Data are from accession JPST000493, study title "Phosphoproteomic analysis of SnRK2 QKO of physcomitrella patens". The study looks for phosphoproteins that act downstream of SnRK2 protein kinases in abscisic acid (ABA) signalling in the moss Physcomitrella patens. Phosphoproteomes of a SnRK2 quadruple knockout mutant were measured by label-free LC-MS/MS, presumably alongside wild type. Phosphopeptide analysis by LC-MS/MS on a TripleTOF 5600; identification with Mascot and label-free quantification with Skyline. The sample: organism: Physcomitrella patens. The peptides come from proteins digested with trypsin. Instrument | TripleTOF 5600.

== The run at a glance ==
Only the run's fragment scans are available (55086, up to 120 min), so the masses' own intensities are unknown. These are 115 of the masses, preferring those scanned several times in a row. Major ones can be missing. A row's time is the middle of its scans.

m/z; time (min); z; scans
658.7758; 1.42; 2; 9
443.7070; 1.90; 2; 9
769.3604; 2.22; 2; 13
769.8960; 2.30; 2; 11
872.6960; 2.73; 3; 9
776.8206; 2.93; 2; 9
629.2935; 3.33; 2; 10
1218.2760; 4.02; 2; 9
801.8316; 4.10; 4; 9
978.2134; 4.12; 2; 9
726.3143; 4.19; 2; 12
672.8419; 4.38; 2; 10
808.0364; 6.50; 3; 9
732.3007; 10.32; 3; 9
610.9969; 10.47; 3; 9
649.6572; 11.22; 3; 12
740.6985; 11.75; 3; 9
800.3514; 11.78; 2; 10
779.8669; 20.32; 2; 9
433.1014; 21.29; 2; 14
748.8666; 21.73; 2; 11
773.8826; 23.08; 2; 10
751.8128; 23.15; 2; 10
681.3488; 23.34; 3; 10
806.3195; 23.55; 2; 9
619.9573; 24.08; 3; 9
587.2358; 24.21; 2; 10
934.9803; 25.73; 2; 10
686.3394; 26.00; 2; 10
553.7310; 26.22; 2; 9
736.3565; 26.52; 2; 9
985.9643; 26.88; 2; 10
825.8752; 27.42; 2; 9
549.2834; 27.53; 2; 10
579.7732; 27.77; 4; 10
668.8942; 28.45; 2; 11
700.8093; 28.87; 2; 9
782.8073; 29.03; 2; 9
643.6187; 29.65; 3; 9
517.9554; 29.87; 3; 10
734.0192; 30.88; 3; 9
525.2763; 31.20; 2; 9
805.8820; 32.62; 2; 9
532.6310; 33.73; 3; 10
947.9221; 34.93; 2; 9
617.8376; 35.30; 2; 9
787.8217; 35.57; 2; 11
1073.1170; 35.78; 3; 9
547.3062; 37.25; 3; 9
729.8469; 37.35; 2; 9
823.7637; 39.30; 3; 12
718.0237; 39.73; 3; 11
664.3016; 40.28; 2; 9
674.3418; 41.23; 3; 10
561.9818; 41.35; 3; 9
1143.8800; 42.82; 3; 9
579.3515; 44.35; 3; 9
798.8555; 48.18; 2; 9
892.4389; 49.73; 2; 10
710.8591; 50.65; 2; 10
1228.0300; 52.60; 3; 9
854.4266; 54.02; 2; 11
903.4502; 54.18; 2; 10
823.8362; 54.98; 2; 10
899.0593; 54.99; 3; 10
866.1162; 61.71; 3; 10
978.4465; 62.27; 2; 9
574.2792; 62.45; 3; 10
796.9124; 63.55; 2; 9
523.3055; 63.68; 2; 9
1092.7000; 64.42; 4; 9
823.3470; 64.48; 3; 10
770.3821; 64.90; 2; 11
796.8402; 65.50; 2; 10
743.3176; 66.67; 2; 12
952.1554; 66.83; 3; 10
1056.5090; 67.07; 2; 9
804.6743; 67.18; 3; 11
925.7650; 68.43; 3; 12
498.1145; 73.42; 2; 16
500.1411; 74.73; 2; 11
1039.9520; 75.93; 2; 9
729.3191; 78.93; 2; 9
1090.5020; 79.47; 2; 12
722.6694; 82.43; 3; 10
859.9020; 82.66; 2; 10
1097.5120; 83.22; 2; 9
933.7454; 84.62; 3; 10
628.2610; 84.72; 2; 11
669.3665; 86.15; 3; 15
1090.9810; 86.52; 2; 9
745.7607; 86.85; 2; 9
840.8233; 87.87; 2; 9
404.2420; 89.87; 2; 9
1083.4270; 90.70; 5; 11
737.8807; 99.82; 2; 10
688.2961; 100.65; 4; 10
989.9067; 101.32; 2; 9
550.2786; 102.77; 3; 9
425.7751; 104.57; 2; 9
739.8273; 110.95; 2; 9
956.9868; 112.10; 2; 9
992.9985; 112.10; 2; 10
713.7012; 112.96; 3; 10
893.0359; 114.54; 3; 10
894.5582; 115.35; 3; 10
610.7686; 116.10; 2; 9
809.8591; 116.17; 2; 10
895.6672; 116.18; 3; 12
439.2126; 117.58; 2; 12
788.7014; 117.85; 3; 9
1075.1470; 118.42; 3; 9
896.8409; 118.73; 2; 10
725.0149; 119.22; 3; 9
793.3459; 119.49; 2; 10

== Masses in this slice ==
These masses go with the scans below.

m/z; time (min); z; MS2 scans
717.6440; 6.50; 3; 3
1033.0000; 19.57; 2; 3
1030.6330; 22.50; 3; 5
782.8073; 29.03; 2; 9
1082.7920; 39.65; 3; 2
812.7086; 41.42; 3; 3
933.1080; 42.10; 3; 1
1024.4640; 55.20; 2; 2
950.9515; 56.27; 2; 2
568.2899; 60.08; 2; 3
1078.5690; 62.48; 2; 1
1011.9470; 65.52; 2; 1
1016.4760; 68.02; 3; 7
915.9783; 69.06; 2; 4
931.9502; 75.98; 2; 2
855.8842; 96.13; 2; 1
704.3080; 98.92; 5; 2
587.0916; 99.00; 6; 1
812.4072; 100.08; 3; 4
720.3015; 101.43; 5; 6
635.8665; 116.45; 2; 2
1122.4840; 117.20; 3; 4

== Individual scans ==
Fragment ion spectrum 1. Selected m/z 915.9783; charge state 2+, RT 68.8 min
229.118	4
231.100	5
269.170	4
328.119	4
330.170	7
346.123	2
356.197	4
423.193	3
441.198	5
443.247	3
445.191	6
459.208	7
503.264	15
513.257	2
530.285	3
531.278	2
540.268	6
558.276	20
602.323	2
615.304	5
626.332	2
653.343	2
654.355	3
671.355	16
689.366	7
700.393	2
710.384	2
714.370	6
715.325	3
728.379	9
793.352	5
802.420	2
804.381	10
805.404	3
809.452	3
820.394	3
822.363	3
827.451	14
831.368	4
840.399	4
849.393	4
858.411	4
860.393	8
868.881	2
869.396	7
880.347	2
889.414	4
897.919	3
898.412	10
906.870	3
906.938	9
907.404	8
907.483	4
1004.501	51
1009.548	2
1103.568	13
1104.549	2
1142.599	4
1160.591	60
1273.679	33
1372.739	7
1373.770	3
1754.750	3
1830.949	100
Peak assignments: 229.118 (b2); 330.170 (b3); 346.123 (int DTE); 356.197 (y3); 441.198 (b4-H2O); 443.247 (int TEVI); 445.191 (int DTEV); 459.208 (b4); 503.264 (y4); 530.285 (a5); 540.268 (b5-H2O); 558.276 (b5); 602.323 (y5); 653.343 (b6-H2O); 671.355 (b6); 689.366 (y6); 710.384 (b7-H2O); 728.379 (b7); 804.381 (y7); 809.452 (b8-H2O); 827.451 (b8); 1004.501 (y9); 1009.548 (b10-H2O); 1103.568 (y10); 1142.599 (b11); 1160.591 (y11); 1273.679 (y12); 1372.739 (y13); 1830.949 (precursor)
Candidates:
* LDTEVIGVSIDSVFSHL: very strong, 99%

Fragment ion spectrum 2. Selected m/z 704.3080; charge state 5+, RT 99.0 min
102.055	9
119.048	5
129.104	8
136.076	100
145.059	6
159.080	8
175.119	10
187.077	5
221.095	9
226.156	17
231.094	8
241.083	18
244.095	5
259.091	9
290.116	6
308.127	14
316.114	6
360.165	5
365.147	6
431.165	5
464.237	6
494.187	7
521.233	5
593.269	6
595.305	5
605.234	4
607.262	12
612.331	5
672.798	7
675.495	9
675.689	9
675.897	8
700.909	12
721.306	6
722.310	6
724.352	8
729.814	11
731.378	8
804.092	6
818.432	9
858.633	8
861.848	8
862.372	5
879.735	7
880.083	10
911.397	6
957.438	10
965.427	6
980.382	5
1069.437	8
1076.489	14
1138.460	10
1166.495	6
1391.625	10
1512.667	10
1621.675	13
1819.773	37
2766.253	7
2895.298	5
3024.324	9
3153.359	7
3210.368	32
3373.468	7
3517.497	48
Peak assignments: 102.055 (imm E); 136.076 (imm Y); 145.059 (b2); 175.119 (y1); 226.156 (int PK); 241.083 (int EE-H2O); 244.095 (int NE); 259.091 (int EE); 290.116 (b3-H2O); 308.127 (b3); 316.114 (int GEE); 365.147 (b4); 494.187 (b5); 595.305 (y5-NH3); 607.262 (y15^3); 612.331 (y5); 672.798 (y11^2); 675.495 (y28^5); 700.909 (precursor-NH3^5); 721.306 (y12-NH3^2); 724.352 (y6-NH3); 729.814 (y12^2); 879.735 (y22^3); 957.438 (y8); 965.427 (y16-H2O^2); 1512.667 (y25^2); 1621.675 (y13); 1819.773 (y15); 2766.253 (y23); 2895.298 (y24); 3024.324 (y25); 3153.359 (y26); 3210.368 (y27); 3373.468 (y28); 3517.497 (precursor)
Candidates:
* SGYGEEEESGYREPKPTYNEEESEESGHRR: strong, 90%

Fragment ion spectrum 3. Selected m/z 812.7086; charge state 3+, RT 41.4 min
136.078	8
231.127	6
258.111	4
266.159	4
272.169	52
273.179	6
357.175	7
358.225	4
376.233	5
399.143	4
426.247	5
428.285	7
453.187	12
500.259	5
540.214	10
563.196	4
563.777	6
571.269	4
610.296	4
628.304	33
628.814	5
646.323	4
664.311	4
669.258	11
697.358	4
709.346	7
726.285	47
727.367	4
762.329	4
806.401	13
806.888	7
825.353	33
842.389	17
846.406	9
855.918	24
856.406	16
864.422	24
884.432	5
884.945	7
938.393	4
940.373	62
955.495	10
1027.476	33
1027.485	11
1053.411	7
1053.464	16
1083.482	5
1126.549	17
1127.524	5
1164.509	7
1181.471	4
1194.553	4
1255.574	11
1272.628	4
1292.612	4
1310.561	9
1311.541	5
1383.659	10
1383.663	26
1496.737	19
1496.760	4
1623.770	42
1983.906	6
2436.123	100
Peak assignments: 136.078 (imm Y); 266.159 (b2); 272.169 (y2); 357.175 (int VEQ); 453.187 (y3); 540.214 (y4); 563.777 (b10^2); 628.304 (b11^2); 664.311 (b6); 669.258 (y5); 726.285 (y6); 727.367 (y7-H3PO4); 806.401 (b14^2); 825.353 (y7); 842.389 (y8-H3PO4); 846.406 (b8-H2O); 855.918 (b15^2); 864.422 (b8); 884.432 (b16^2); 940.373 (y8); 955.495 (y9-H3PO4); 1027.485 (b9); 1053.464 (y9); 1126.549 (b10); 1164.509 (y10-NH3); 1255.574 (b11); 1310.561 (y11); 1383.659 (b12); 1496.737 (b13); 1983.906 (b18)
Candidates:
* KHPDADSLYVEQIDVGEST[Phospho]PR: strong, 95%

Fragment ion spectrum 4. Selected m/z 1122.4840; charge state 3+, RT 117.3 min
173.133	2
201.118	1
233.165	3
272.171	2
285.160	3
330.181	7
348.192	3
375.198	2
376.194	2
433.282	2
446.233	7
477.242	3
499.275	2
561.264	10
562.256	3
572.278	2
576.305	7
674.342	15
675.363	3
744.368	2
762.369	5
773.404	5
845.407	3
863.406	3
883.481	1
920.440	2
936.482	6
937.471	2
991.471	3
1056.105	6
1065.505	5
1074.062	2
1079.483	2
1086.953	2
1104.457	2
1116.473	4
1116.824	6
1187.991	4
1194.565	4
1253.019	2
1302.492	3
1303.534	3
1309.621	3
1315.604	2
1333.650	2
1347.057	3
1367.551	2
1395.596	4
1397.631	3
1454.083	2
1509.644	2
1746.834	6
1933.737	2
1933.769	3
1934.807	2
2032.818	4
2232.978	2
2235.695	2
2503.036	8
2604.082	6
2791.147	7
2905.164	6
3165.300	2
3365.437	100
Peak assignments: -
Candidates: none found

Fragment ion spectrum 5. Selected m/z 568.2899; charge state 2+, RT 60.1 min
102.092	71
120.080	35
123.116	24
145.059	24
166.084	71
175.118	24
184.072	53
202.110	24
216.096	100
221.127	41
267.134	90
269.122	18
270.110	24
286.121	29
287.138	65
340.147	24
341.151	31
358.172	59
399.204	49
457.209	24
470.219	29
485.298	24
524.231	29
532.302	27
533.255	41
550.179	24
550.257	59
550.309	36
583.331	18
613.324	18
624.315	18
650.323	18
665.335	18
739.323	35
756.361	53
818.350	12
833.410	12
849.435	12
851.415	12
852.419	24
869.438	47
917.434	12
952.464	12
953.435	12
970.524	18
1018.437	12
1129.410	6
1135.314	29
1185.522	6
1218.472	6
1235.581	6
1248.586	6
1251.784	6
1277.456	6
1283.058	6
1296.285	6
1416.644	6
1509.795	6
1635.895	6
Peak assignments: 120.080 (imm F); 166.084 (y1); 216.096 (b2); 267.134 (y2); 269.122 (b3-H2O); 270.110 (b3-NH3); 287.138 (b3); 341.151 (b4-NH3); 358.172 (b4); 624.315 (b7-H2O); 665.335 (y6); 739.323 (b8-NH3); 756.361 (b8); 849.435 (y8); 852.419 (b9-NH3); 869.438 (b9)
Candidates:
* NTAALNGNITF: very strong, 99%

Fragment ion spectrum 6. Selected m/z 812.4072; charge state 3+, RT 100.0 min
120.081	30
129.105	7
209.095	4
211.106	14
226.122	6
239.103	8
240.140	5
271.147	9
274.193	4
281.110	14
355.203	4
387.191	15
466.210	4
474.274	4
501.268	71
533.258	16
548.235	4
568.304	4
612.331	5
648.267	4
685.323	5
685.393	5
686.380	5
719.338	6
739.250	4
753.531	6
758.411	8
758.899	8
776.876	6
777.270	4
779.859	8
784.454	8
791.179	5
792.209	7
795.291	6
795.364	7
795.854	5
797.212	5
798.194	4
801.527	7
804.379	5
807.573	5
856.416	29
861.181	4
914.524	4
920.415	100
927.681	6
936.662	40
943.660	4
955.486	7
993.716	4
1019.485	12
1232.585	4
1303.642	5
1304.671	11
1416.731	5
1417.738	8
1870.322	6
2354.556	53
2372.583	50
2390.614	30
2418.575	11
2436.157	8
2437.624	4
Peak assignments: 120.081 (imm F); 474.274 (y4); 568.304 (b6-H2O); 685.393 (b7); 784.454 (b8); 856.416 (y8-CH4SO); 920.415 (y8); 955.486 (y9-CH4SO); 1019.485 (y9); 1303.642 (b13); 1416.731 (b14); 1417.738 (b14 iso1)
Candidates:
* LGSQVTVVEFGDAIVPSM[Oxidation]DAEVR: strong, 90%

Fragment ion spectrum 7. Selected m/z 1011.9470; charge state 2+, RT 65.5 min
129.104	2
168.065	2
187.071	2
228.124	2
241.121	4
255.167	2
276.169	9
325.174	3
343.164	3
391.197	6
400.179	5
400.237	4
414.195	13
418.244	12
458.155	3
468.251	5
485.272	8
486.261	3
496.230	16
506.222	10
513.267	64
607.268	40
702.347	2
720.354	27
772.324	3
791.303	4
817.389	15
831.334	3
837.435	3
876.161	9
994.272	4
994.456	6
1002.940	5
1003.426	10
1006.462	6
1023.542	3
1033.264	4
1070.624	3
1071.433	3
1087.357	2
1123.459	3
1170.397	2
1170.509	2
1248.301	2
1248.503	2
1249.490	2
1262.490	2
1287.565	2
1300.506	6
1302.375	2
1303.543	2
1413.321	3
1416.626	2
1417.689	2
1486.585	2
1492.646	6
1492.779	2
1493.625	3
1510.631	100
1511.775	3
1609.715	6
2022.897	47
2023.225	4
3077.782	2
Peak assignments: 187.071 (b2); 276.169 (y2); 343.164 (int DLN); 391.197 (y3); 414.195 (b4); 485.272 (a5); 506.222 (y4); 513.267 (b5); 607.268 (y5); 702.347 (y6-H2O); 720.354 (y6); 837.435 (b8); 1002.940 (precursor-H2O^2); 1003.426 (precursor-NH3^2); 1071.433 (y9); 1300.506 (y11); 1303.543 (b12); 1416.626 (b13); 1492.646 (y13-H2O); 1493.625 (y13-NH3); 1510.631 (y13); 1609.715 (y14); 2022.897 (precursor)
Candidates:
* ADLNVPLNDAC[Trioxidation]EITDDTR: strong, 85%
* anything else: very weak, 15%

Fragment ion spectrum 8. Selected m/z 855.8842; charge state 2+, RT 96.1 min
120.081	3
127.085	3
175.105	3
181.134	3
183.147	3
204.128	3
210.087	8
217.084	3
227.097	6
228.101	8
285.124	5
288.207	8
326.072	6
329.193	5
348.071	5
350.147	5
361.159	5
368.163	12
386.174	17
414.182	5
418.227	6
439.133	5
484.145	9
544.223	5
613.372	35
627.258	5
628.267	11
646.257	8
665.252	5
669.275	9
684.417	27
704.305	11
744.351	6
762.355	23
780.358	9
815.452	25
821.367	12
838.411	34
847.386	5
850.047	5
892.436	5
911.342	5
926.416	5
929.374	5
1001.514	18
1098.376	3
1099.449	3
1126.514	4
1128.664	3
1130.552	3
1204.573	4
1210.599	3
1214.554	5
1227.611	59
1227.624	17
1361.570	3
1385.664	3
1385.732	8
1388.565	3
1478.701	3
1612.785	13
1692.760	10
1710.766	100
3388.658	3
Peak assignments: 228.101 (b3-H3PO4); 285.124 (b4-H3PO4); 288.207 (y2); 326.072 (b3); 386.174 (b5-H3PO4); 484.145 (b5); 544.223 (int PEWM); 613.372 (y5); 684.417 (y6); 815.452 (y7); 929.374 (b9-H3PO4); 1001.514 (y8); 1098.376 (b10); 1130.552 (y9); 1210.599 (y10-NH3); 1227.624 (y10); 1385.664 (y12); 1710.766 (precursor)
Candidates:
* S[Phospho]SAGTPEWMAPEVLR: moderate, 65%
* SS[Phospho]AGTPEWMAPEVLR: very weak, 30%
Localization is not certain.

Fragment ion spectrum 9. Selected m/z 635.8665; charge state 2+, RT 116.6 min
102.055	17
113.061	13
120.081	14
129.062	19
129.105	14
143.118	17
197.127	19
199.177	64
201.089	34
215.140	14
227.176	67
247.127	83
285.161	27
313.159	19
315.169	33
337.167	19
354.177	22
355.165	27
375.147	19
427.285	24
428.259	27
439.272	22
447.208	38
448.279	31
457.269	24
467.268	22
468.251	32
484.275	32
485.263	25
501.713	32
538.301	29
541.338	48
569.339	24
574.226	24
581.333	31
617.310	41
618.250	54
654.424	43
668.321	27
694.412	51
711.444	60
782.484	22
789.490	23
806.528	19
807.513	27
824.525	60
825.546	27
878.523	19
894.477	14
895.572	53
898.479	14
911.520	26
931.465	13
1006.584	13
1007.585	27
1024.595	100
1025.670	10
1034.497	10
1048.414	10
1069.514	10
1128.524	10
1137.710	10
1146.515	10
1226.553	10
Peak assignments: 102.055 (imm E); 199.177 (a2); 201.089 (int AE); 227.176 (b2); 247.127 (y2); 315.169 (int ISN); 427.285 (b4); 447.208 (y4); 541.338 (b5); 617.310 (y6); 654.424 (b6); 694.412 (b7-NH3); 711.444 (b7); 806.528 (b8-H2O); 807.513 (b8-NH3); 824.525 (b8); 878.523 (b9-NH3); 895.572 (b9); 931.465 (y9); 1006.584 (b10-H2O); 1007.585 (b10-NH3); 1024.595 (b10); 1137.710 (b11)
Candidates:
* IIISNLGIAELD: very strong, 99%

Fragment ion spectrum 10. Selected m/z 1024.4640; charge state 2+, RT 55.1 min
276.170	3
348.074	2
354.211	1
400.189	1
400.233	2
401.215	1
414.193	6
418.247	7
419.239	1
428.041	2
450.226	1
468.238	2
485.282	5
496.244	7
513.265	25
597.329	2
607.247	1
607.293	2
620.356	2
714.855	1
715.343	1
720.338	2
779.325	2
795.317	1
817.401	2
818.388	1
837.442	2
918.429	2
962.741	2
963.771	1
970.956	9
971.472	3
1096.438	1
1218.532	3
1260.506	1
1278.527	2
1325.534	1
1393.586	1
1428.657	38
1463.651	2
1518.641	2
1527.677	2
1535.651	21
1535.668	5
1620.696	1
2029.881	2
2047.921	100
Peak assignments: -
Candidates: none found

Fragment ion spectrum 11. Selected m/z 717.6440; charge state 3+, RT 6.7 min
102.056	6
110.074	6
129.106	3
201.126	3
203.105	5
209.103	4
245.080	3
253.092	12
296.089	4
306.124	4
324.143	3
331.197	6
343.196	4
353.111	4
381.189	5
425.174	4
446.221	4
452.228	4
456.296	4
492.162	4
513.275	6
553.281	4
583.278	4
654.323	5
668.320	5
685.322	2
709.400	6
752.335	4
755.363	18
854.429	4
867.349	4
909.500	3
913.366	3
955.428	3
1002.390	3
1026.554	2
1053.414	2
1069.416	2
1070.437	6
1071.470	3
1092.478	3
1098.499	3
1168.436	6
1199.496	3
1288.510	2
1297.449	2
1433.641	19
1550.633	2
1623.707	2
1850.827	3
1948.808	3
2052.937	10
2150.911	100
Peak assignments: 102.056 (imm E); 110.074 (imm H); 203.105 (y2); 331.197 (y3); 343.196 (b3); 381.189 (int HDK); 425.174 (b7-H2O^2); 446.221 (y4); 583.278 (y5); 654.323 (y6); 752.335 (b6); 755.363 (y7); 854.429 (y8); 867.349 (b7); 955.428 (b9-H3PO4); 1053.414 (b9); 1098.499 (y10); 1168.436 (b10); 1199.496 (b11-H3PO4); 1550.633 (b14-H2O); 1850.827 (b17-H3PO4); 1948.808 (b17); 2150.911 (precursor)
Candidates:
* KVDLES[Phospho]DGEDEVTAHDKPS: very strong, 99%

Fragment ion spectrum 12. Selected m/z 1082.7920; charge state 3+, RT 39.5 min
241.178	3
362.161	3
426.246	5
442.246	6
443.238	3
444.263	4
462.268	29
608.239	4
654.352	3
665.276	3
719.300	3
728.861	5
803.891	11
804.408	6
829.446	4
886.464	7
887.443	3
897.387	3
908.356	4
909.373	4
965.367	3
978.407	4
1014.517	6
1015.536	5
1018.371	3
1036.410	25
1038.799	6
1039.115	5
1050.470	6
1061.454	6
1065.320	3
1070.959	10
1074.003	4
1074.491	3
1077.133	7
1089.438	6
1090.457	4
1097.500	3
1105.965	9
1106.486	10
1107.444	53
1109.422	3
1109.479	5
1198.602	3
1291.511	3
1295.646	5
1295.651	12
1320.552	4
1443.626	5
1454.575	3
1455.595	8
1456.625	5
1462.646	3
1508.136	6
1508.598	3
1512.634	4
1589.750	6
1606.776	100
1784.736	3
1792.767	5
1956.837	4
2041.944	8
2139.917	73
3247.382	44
Peak assignments: 362.161 (y3); 608.239 (b6); 665.276 (b7); 829.446 (y7); 886.464 (y8); 908.356 (b10); 965.367 (b11); 978.407 (y19^2); 1014.517 (y10); 1036.410 (b12); 1039.115 (y33^3); 1061.454 (y21-H2O^2); 1077.133 (precursor-NH3^3); 1089.438 (b13-H2O); 1105.965 (y22^2); 1107.444 (b13); 1198.602 (y12); 1291.511 (b15); 1295.646 (y13); 1454.575 (b16); 1462.646 (y14); 1784.736 (b20); 1792.767 (y18); 2041.944 (y21-H3PO4); 2139.917 (y21)
Candidates:
* MYQGGAGGGEGAAPSYGGTDS[Phospho]PPSGAGPKIEEVD: strong, 90%

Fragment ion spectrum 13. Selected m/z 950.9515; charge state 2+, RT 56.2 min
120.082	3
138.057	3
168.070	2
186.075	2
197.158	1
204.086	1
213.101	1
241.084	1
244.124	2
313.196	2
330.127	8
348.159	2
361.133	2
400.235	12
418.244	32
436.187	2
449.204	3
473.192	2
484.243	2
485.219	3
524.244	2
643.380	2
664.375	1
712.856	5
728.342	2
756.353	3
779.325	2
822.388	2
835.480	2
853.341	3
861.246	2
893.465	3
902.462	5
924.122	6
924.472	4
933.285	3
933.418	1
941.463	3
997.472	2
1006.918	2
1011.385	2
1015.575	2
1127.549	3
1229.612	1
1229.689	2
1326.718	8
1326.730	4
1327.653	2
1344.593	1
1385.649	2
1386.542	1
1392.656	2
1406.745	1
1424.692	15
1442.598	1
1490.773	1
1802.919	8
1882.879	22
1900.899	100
Peak assignments: 120.082 (imm F); 241.084 (b2-H2O); 330.127 (b3); 643.380 (y6-H3PO4); 712.856 (y13^2); 756.353 (b7-H2O); 941.463 (y8); 1127.549 (y10); 1229.689 (y12-H3PO4); 1326.730 (y13-H3PO4); 1327.653 (y12); 1424.692 (y13); 1900.899 (precursor)
Candidates:
* EEAFPSLGESLTTKPS[Phospho]K: weak, 45%
* EEAFPSLGESLTT[Phospho]KPSK: very weak, 20%
* EEAFPSLGESLT[Phospho]TKPSK: very weak, 15%
* EEAFPSLGES[Phospho]LTTKPSK: very weak, 10%
Localization is not certain.

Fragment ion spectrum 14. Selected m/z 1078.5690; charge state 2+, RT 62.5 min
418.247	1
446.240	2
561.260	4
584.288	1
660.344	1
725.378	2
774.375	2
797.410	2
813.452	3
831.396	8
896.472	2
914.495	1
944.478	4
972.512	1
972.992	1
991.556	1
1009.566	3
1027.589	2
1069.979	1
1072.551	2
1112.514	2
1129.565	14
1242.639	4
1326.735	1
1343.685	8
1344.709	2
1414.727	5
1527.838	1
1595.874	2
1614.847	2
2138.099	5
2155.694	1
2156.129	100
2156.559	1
Peak assignments: 446.240 (y4); 561.260 (y5); 660.344 (y6); 725.378 (b7-NH3); 774.375 (y7); 813.452 (b8); 831.396 (y8); 896.472 (b9-H2O); 914.495 (b9); 944.478 (y9); 1009.566 (b10-H2O); 1027.589 (b10); 1072.551 (y10); 1112.514 (y11-NH3); 1129.565 (y11); 1242.639 (y12); 1343.685 (y13); 1414.727 (y14); 1527.838 (y15); 1595.874 (b16); 1614.847 (y16); 2156.129 (precursor)
Candidates:
* LVSQNSLATIGQIGNVDANNK: very strong, 99%

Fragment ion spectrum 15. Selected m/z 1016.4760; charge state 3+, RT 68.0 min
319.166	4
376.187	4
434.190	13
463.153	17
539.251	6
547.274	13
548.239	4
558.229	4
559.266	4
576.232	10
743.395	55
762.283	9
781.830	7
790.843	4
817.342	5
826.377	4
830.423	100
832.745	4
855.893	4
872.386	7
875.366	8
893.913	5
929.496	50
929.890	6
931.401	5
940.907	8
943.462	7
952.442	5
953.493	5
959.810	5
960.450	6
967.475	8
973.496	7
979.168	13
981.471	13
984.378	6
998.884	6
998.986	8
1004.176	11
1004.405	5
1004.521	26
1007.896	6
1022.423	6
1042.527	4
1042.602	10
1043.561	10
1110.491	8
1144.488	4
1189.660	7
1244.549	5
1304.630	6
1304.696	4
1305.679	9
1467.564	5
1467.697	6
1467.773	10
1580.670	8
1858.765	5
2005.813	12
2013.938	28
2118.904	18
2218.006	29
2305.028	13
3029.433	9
Peak assignments: 319.166 (y3); 376.187 (int DFL); 434.190 (y4); 463.153 (b4); 539.251 (int LYDF); 547.274 (y5); 548.239 (a5); 558.229 (b5-H2O); 576.232 (b5); 743.395 (y7); 762.283 (b7); 830.423 (y8); 875.366 (b8); 929.496 (y9); 1004.405 (b9-H2O); 1022.423 (b9); 1189.660 (y11); 1304.696 (y12); 1580.670 (b14); 1858.765 (b16); 2005.813 (b17); 2118.904 (b18); 2218.006 (b19); 2305.028 (b20)
Candidates:
* DM[Oxidation]EALGELM[Oxidation]TNETLYDFLVSPVIDGDK: very strong, 99%

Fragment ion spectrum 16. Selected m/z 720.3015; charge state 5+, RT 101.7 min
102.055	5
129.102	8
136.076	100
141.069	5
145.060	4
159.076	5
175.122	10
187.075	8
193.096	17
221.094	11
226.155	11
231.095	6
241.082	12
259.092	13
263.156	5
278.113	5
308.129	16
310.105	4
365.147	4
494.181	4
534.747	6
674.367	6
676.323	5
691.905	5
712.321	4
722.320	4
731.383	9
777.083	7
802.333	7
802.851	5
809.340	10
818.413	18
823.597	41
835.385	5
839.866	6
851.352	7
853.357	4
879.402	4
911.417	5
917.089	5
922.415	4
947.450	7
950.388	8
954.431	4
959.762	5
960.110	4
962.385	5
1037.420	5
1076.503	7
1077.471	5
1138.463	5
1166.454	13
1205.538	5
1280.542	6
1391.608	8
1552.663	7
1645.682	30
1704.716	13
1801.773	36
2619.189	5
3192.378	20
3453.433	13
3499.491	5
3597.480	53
Against scan 2, this peptide measures about 79.97 Da heavier. Recurring here: that scan's b2, b3, b4, b5 and y1. Shifted by that mass, divided by the ion's charge: scan 2's y8 to 1037.420, y25^2 to 1552.663, y28 to 3453.433.
Peak assignments: 102.055 (imm E); 136.076 (imm Y); 145.060 (b2); 175.122 (y1); 193.096 (int GY-CO); 221.094 (int GY); 226.155 (int PK); 241.082 (int EE-H2O); 259.092 (int EE); 263.156 (y4^2); 278.113 (int YN); 308.129 (b3); 365.147 (b4); 494.181 (b5); 534.747 (y9-H3PO4^2); 802.333 (y13-H3PO4^2); 950.388 (y15^2); 1037.420 (y8); 1166.454 (y9); 1205.538 (y19^2); 1552.663 (y25^2); 1645.682 (y27^2); 1704.716 (y14-H3PO4); 1801.773 (y15-H3PO4); 2619.189 (y22-H3PO4); 3192.378 (y27-H3PO4); 3453.433 (y28); 3597.480 (precursor)
Candidates:
* SGYGEEEESGYREPKPTYNEEES[Phospho]EESGHRR: moderate, 75%
* SGYGEEEESGYREPKPTYNEEESEES[Phospho]GHRR: very weak, 15%
Localization is not certain.

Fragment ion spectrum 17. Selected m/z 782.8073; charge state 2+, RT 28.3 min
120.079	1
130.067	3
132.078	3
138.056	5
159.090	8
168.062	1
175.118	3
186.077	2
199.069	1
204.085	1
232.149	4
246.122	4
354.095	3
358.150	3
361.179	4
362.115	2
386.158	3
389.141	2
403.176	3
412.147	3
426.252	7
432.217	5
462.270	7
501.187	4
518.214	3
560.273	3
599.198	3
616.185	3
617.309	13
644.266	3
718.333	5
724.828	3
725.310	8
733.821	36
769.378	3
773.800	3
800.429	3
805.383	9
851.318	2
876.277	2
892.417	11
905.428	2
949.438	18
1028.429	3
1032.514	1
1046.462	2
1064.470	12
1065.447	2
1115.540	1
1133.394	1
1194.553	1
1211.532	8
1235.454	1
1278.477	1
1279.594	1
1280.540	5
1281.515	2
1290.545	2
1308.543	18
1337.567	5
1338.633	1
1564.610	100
Peak assignments: 120.079 (imm F); 159.090 (imm W); 175.118 (y1); 361.179 (y3); 403.176 (b3-H3PO4); 432.217 (y4); 560.273 (y5); 616.185 (b4); 617.309 (y6); 733.821 (precursor-H3PO4^2); 773.800 (precursor-H2O^2); 805.383 (y8); 892.417 (y9); 949.438 (y10); 1046.462 (y11-H2O); 1064.470 (y11); 1133.394 (b10); 1211.532 (y12); 1280.540 (y13-H3PO4); 1564.610 (precursor)
Candidates:
* WS[Phospho]FDGSSTGQAEGR: very strong, 99%

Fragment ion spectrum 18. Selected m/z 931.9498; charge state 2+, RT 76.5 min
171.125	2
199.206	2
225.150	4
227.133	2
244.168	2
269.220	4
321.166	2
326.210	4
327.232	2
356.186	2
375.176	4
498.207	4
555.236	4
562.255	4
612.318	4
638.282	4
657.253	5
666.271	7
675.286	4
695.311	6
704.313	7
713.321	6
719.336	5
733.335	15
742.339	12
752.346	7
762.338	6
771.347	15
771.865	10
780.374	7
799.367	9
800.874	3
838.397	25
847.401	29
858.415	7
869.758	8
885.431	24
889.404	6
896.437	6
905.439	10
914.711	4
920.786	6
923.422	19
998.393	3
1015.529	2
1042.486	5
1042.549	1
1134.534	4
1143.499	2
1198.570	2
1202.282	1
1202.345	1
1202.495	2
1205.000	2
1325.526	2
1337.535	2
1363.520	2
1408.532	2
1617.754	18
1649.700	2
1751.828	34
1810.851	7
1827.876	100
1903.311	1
Peak assignments: -
Candidates: unidentified

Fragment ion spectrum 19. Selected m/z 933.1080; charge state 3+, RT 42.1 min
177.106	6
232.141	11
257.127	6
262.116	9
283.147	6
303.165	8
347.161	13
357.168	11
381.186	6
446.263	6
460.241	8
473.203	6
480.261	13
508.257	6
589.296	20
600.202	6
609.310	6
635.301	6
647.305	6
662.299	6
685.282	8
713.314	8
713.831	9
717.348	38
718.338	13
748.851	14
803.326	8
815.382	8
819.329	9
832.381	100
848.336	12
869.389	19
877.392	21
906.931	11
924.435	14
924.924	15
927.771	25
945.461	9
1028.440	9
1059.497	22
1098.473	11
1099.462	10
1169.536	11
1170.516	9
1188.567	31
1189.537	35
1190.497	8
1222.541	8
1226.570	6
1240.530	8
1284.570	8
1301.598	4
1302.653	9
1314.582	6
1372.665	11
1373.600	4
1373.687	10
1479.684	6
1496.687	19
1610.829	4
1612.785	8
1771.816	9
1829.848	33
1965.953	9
Peak assignments: 232.141 (y2); 257.127 (int AAN); 262.116 (b3); 347.161 (y3); 480.261 (a5); 508.257 (b5); 589.296 (y5); 609.310 (b6); 713.831 (y14-NH3^2); 717.348 (y7); 832.381 (y8); 869.389 (b8); 945.461 (y9); 1059.497 (y10); 1098.473 (b11); 1169.536 (b12); 1170.516 (y11-H2O); 1188.567 (y11); 1222.541 (b13-H2O); 1372.665 (y13); 1479.684 (b16-NH3); 1496.687 (b16); 1965.953 (b20)
Candidates:
* GFGFVTMESAAAANAAIENLDGAELDGR: very strong, 99%

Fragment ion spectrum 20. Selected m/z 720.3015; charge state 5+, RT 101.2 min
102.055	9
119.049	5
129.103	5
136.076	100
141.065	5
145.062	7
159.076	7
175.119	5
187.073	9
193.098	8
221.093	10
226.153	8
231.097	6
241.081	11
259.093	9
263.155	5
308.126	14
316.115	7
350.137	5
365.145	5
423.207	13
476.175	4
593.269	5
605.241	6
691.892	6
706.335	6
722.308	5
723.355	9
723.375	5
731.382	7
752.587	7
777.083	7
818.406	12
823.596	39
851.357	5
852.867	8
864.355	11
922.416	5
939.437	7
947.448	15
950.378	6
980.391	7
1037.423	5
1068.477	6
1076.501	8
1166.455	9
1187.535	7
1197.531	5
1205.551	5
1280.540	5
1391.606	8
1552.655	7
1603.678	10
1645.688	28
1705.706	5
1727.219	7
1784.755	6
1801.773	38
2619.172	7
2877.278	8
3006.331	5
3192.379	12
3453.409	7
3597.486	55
Relative to scan 2, this peptide measures about 79.97 Da heavier. Recurring here: that scan's b2, b3, b4 and y1. Moved by the same mass, divided by the ion's charge: that scan's y8 to 1037.423, y25^2 to 1552.655, y28 to 3453.409.
Peak assignments: 102.055 (imm E); 136.076 (imm Y); 145.062 (b2); 159.076 (int GE-CO); 175.119 (y1); 187.073 (int GE); 193.098 (int GY-CO); 221.093 (int GY); 231.097 (int EE-CO); 241.081 (int EE-H2O); 259.093 (int EE); 263.155 (y4^2); 308.126 (b3); 316.115 (int GEE); 350.137 (int YGE); 365.145 (b4); 476.175 (b5-H2O); 852.867 (y14-H3PO4^2); 939.437 (y8-H3PO4); 950.378 (y15^2); 1037.423 (y8); 1068.477 (y9-H3PO4); 1166.455 (y9); 1197.531 (y10-H3PO4); 1552.655 (y25^2); 1603.678 (y13-H3PO4); 1645.688 (y27^2); 1727.219 (y28^2); 1801.773 (y15-H3PO4); 2619.172 (y22-H3PO4); 2877.278 (y24-H3PO4); 3006.331 (y25-H3PO4); 3192.379 (y27-H3PO4); 3453.409 (y28); 3597.486 (precursor)
Candidates:
* SGYGEEEESGYREPKPTYNEEES[Phospho]EESGHRR: moderate, 80%
* SGYGEEEESGYREPKPTYNEEESEES[Phospho]GHRR: very weak, 10%
Localization is not certain.

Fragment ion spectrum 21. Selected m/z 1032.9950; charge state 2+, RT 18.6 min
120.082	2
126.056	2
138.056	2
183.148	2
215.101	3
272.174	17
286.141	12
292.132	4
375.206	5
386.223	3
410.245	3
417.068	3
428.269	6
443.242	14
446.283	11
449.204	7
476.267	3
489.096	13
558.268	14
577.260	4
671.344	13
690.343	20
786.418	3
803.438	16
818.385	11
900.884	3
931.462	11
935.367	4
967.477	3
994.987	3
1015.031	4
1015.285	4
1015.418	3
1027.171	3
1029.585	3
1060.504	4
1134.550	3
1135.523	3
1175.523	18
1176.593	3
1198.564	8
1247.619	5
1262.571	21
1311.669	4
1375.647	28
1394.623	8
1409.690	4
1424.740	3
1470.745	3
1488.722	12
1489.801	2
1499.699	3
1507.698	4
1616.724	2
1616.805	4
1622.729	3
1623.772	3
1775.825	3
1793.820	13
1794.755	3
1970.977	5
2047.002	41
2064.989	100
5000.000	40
Peak assignments: 215.101 (b2); 272.174 (y2); 286.141 (b3); 443.242 (y4); 449.204 (b4); 558.268 (y5); 577.260 (b5); 671.344 (y6); 690.343 (b6); 786.418 (b7-NH3); 803.438 (b7); 818.385 (y7); 931.462 (y8); 1060.504 (y9); 1134.550 (b10); 1175.523 (y10); 1198.564 (y11-CH4SO); 1247.619 (b11); 1262.571 (y11); 1375.647 (y12); 1424.740 (y13-CH4SO); 1470.745 (y13-H2O); 1488.722 (y13); 1616.805 (y14); 1775.825 (b16-H2O); 1793.820 (b16); 2064.989 (precursor)
Candidates:
* DVAYQIISDELM[Oxidation]LDGNPR: very strong, 99%

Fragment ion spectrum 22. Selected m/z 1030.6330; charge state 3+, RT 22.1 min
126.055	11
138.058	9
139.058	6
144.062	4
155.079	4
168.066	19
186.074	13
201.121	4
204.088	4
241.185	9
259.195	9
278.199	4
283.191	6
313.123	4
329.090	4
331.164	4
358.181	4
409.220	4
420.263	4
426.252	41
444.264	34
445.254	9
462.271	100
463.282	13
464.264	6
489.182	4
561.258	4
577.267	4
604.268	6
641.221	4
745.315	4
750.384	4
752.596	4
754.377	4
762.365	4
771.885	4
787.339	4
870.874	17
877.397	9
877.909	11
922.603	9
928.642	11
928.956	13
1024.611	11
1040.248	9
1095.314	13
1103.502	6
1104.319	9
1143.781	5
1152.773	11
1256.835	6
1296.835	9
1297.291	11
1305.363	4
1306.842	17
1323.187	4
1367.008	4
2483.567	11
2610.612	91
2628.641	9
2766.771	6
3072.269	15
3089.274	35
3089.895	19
Peak assignments: -
Candidates: unidentified

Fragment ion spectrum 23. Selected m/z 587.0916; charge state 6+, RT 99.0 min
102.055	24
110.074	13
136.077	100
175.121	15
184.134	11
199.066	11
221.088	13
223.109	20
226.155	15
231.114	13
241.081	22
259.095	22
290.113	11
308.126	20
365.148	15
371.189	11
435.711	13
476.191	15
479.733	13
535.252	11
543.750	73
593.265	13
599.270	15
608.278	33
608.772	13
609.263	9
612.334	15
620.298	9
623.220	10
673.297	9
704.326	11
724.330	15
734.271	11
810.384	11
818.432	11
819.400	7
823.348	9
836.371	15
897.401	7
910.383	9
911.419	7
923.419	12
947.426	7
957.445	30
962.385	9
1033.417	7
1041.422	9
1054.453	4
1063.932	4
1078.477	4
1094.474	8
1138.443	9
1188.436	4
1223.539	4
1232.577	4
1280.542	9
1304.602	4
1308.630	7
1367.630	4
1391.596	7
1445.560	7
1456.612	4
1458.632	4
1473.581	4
Same neutral mass as scan 2, at another charge and at about the same time. Recurring here: that scan's b3, b4, y1, y5 and y8.
Peak assignments: 102.055 (imm E); 110.074 (imm H); 136.077 (imm Y); 175.121 (y1); 226.155 (int PK); 241.081 (int EE-H2O); 259.095 (int EE); 290.113 (b3-H2O); 308.126 (b3); 365.148 (b4); 371.189 (y6^2); 435.711 (y7^2); 543.750 (y9^2); 599.270 (b16^3); 608.278 (y10^2); 612.334 (y5); 623.220 (b6); 734.271 (b7-H2O); 910.383 (y15^2); 957.445 (y8); 1078.477 (b19-H2O^2); 1188.436 (b11); 1458.632 (y12); 1473.581 (b13)
Candidates:
* SGYGEEEESGYREPKPTYNEEESEESGHRR: very strong, 99%

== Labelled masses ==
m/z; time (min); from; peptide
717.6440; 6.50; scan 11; KVDLES[Phospho]DGEDEVTAHDKPS
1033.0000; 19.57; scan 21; DVAYQIISDELM[Oxidation]LDGNPR
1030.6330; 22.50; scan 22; no label
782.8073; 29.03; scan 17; WS[Phospho]FDGSSTGQAEGR
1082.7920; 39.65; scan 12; MYQGGAGGGEGAAPSYGGTDS[Phospho]PPSGAGPKIEEVD
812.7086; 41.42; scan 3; KHPDADSLYVEQIDVGEST[Phospho]PR
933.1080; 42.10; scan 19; GFGFVTMESAAAANAAIENLDGAELDGR
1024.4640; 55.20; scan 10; no label
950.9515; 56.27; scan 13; EEAFPSLGESLTTKPS[Phospho]K (site uncertain)
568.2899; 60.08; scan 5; NTAALNGNITF
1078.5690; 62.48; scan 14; LVSQNSLATIGQIGNVDANNK
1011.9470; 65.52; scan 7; ADLNVPLNDAC[Trioxidation]EITDDTR
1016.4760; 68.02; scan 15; DM[Oxidation]EALGELM[Oxidation]TNETLYDFLVSPVIDGDK
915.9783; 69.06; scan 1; LDTEVIGVSIDSVFSHL
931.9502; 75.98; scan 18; no label
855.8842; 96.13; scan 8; S[Phospho]SAGTPEWMAPEVLR (site uncertain)
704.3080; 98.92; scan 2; SGYGEEEESGYREPKPTYNEEESEESGHRR
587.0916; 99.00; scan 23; SGYGEEEESGYREPKPTYNEEESEESGHRR
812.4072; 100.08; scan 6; LGSQVTVVEFGDAIVPSM[Oxidation]DAEVR
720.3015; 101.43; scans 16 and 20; SGYGEEEESGYREPKPTYNEEES[Phospho]EESGHRR (site uncertain)
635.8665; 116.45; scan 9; IIISNLGIAELD
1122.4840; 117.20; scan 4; no label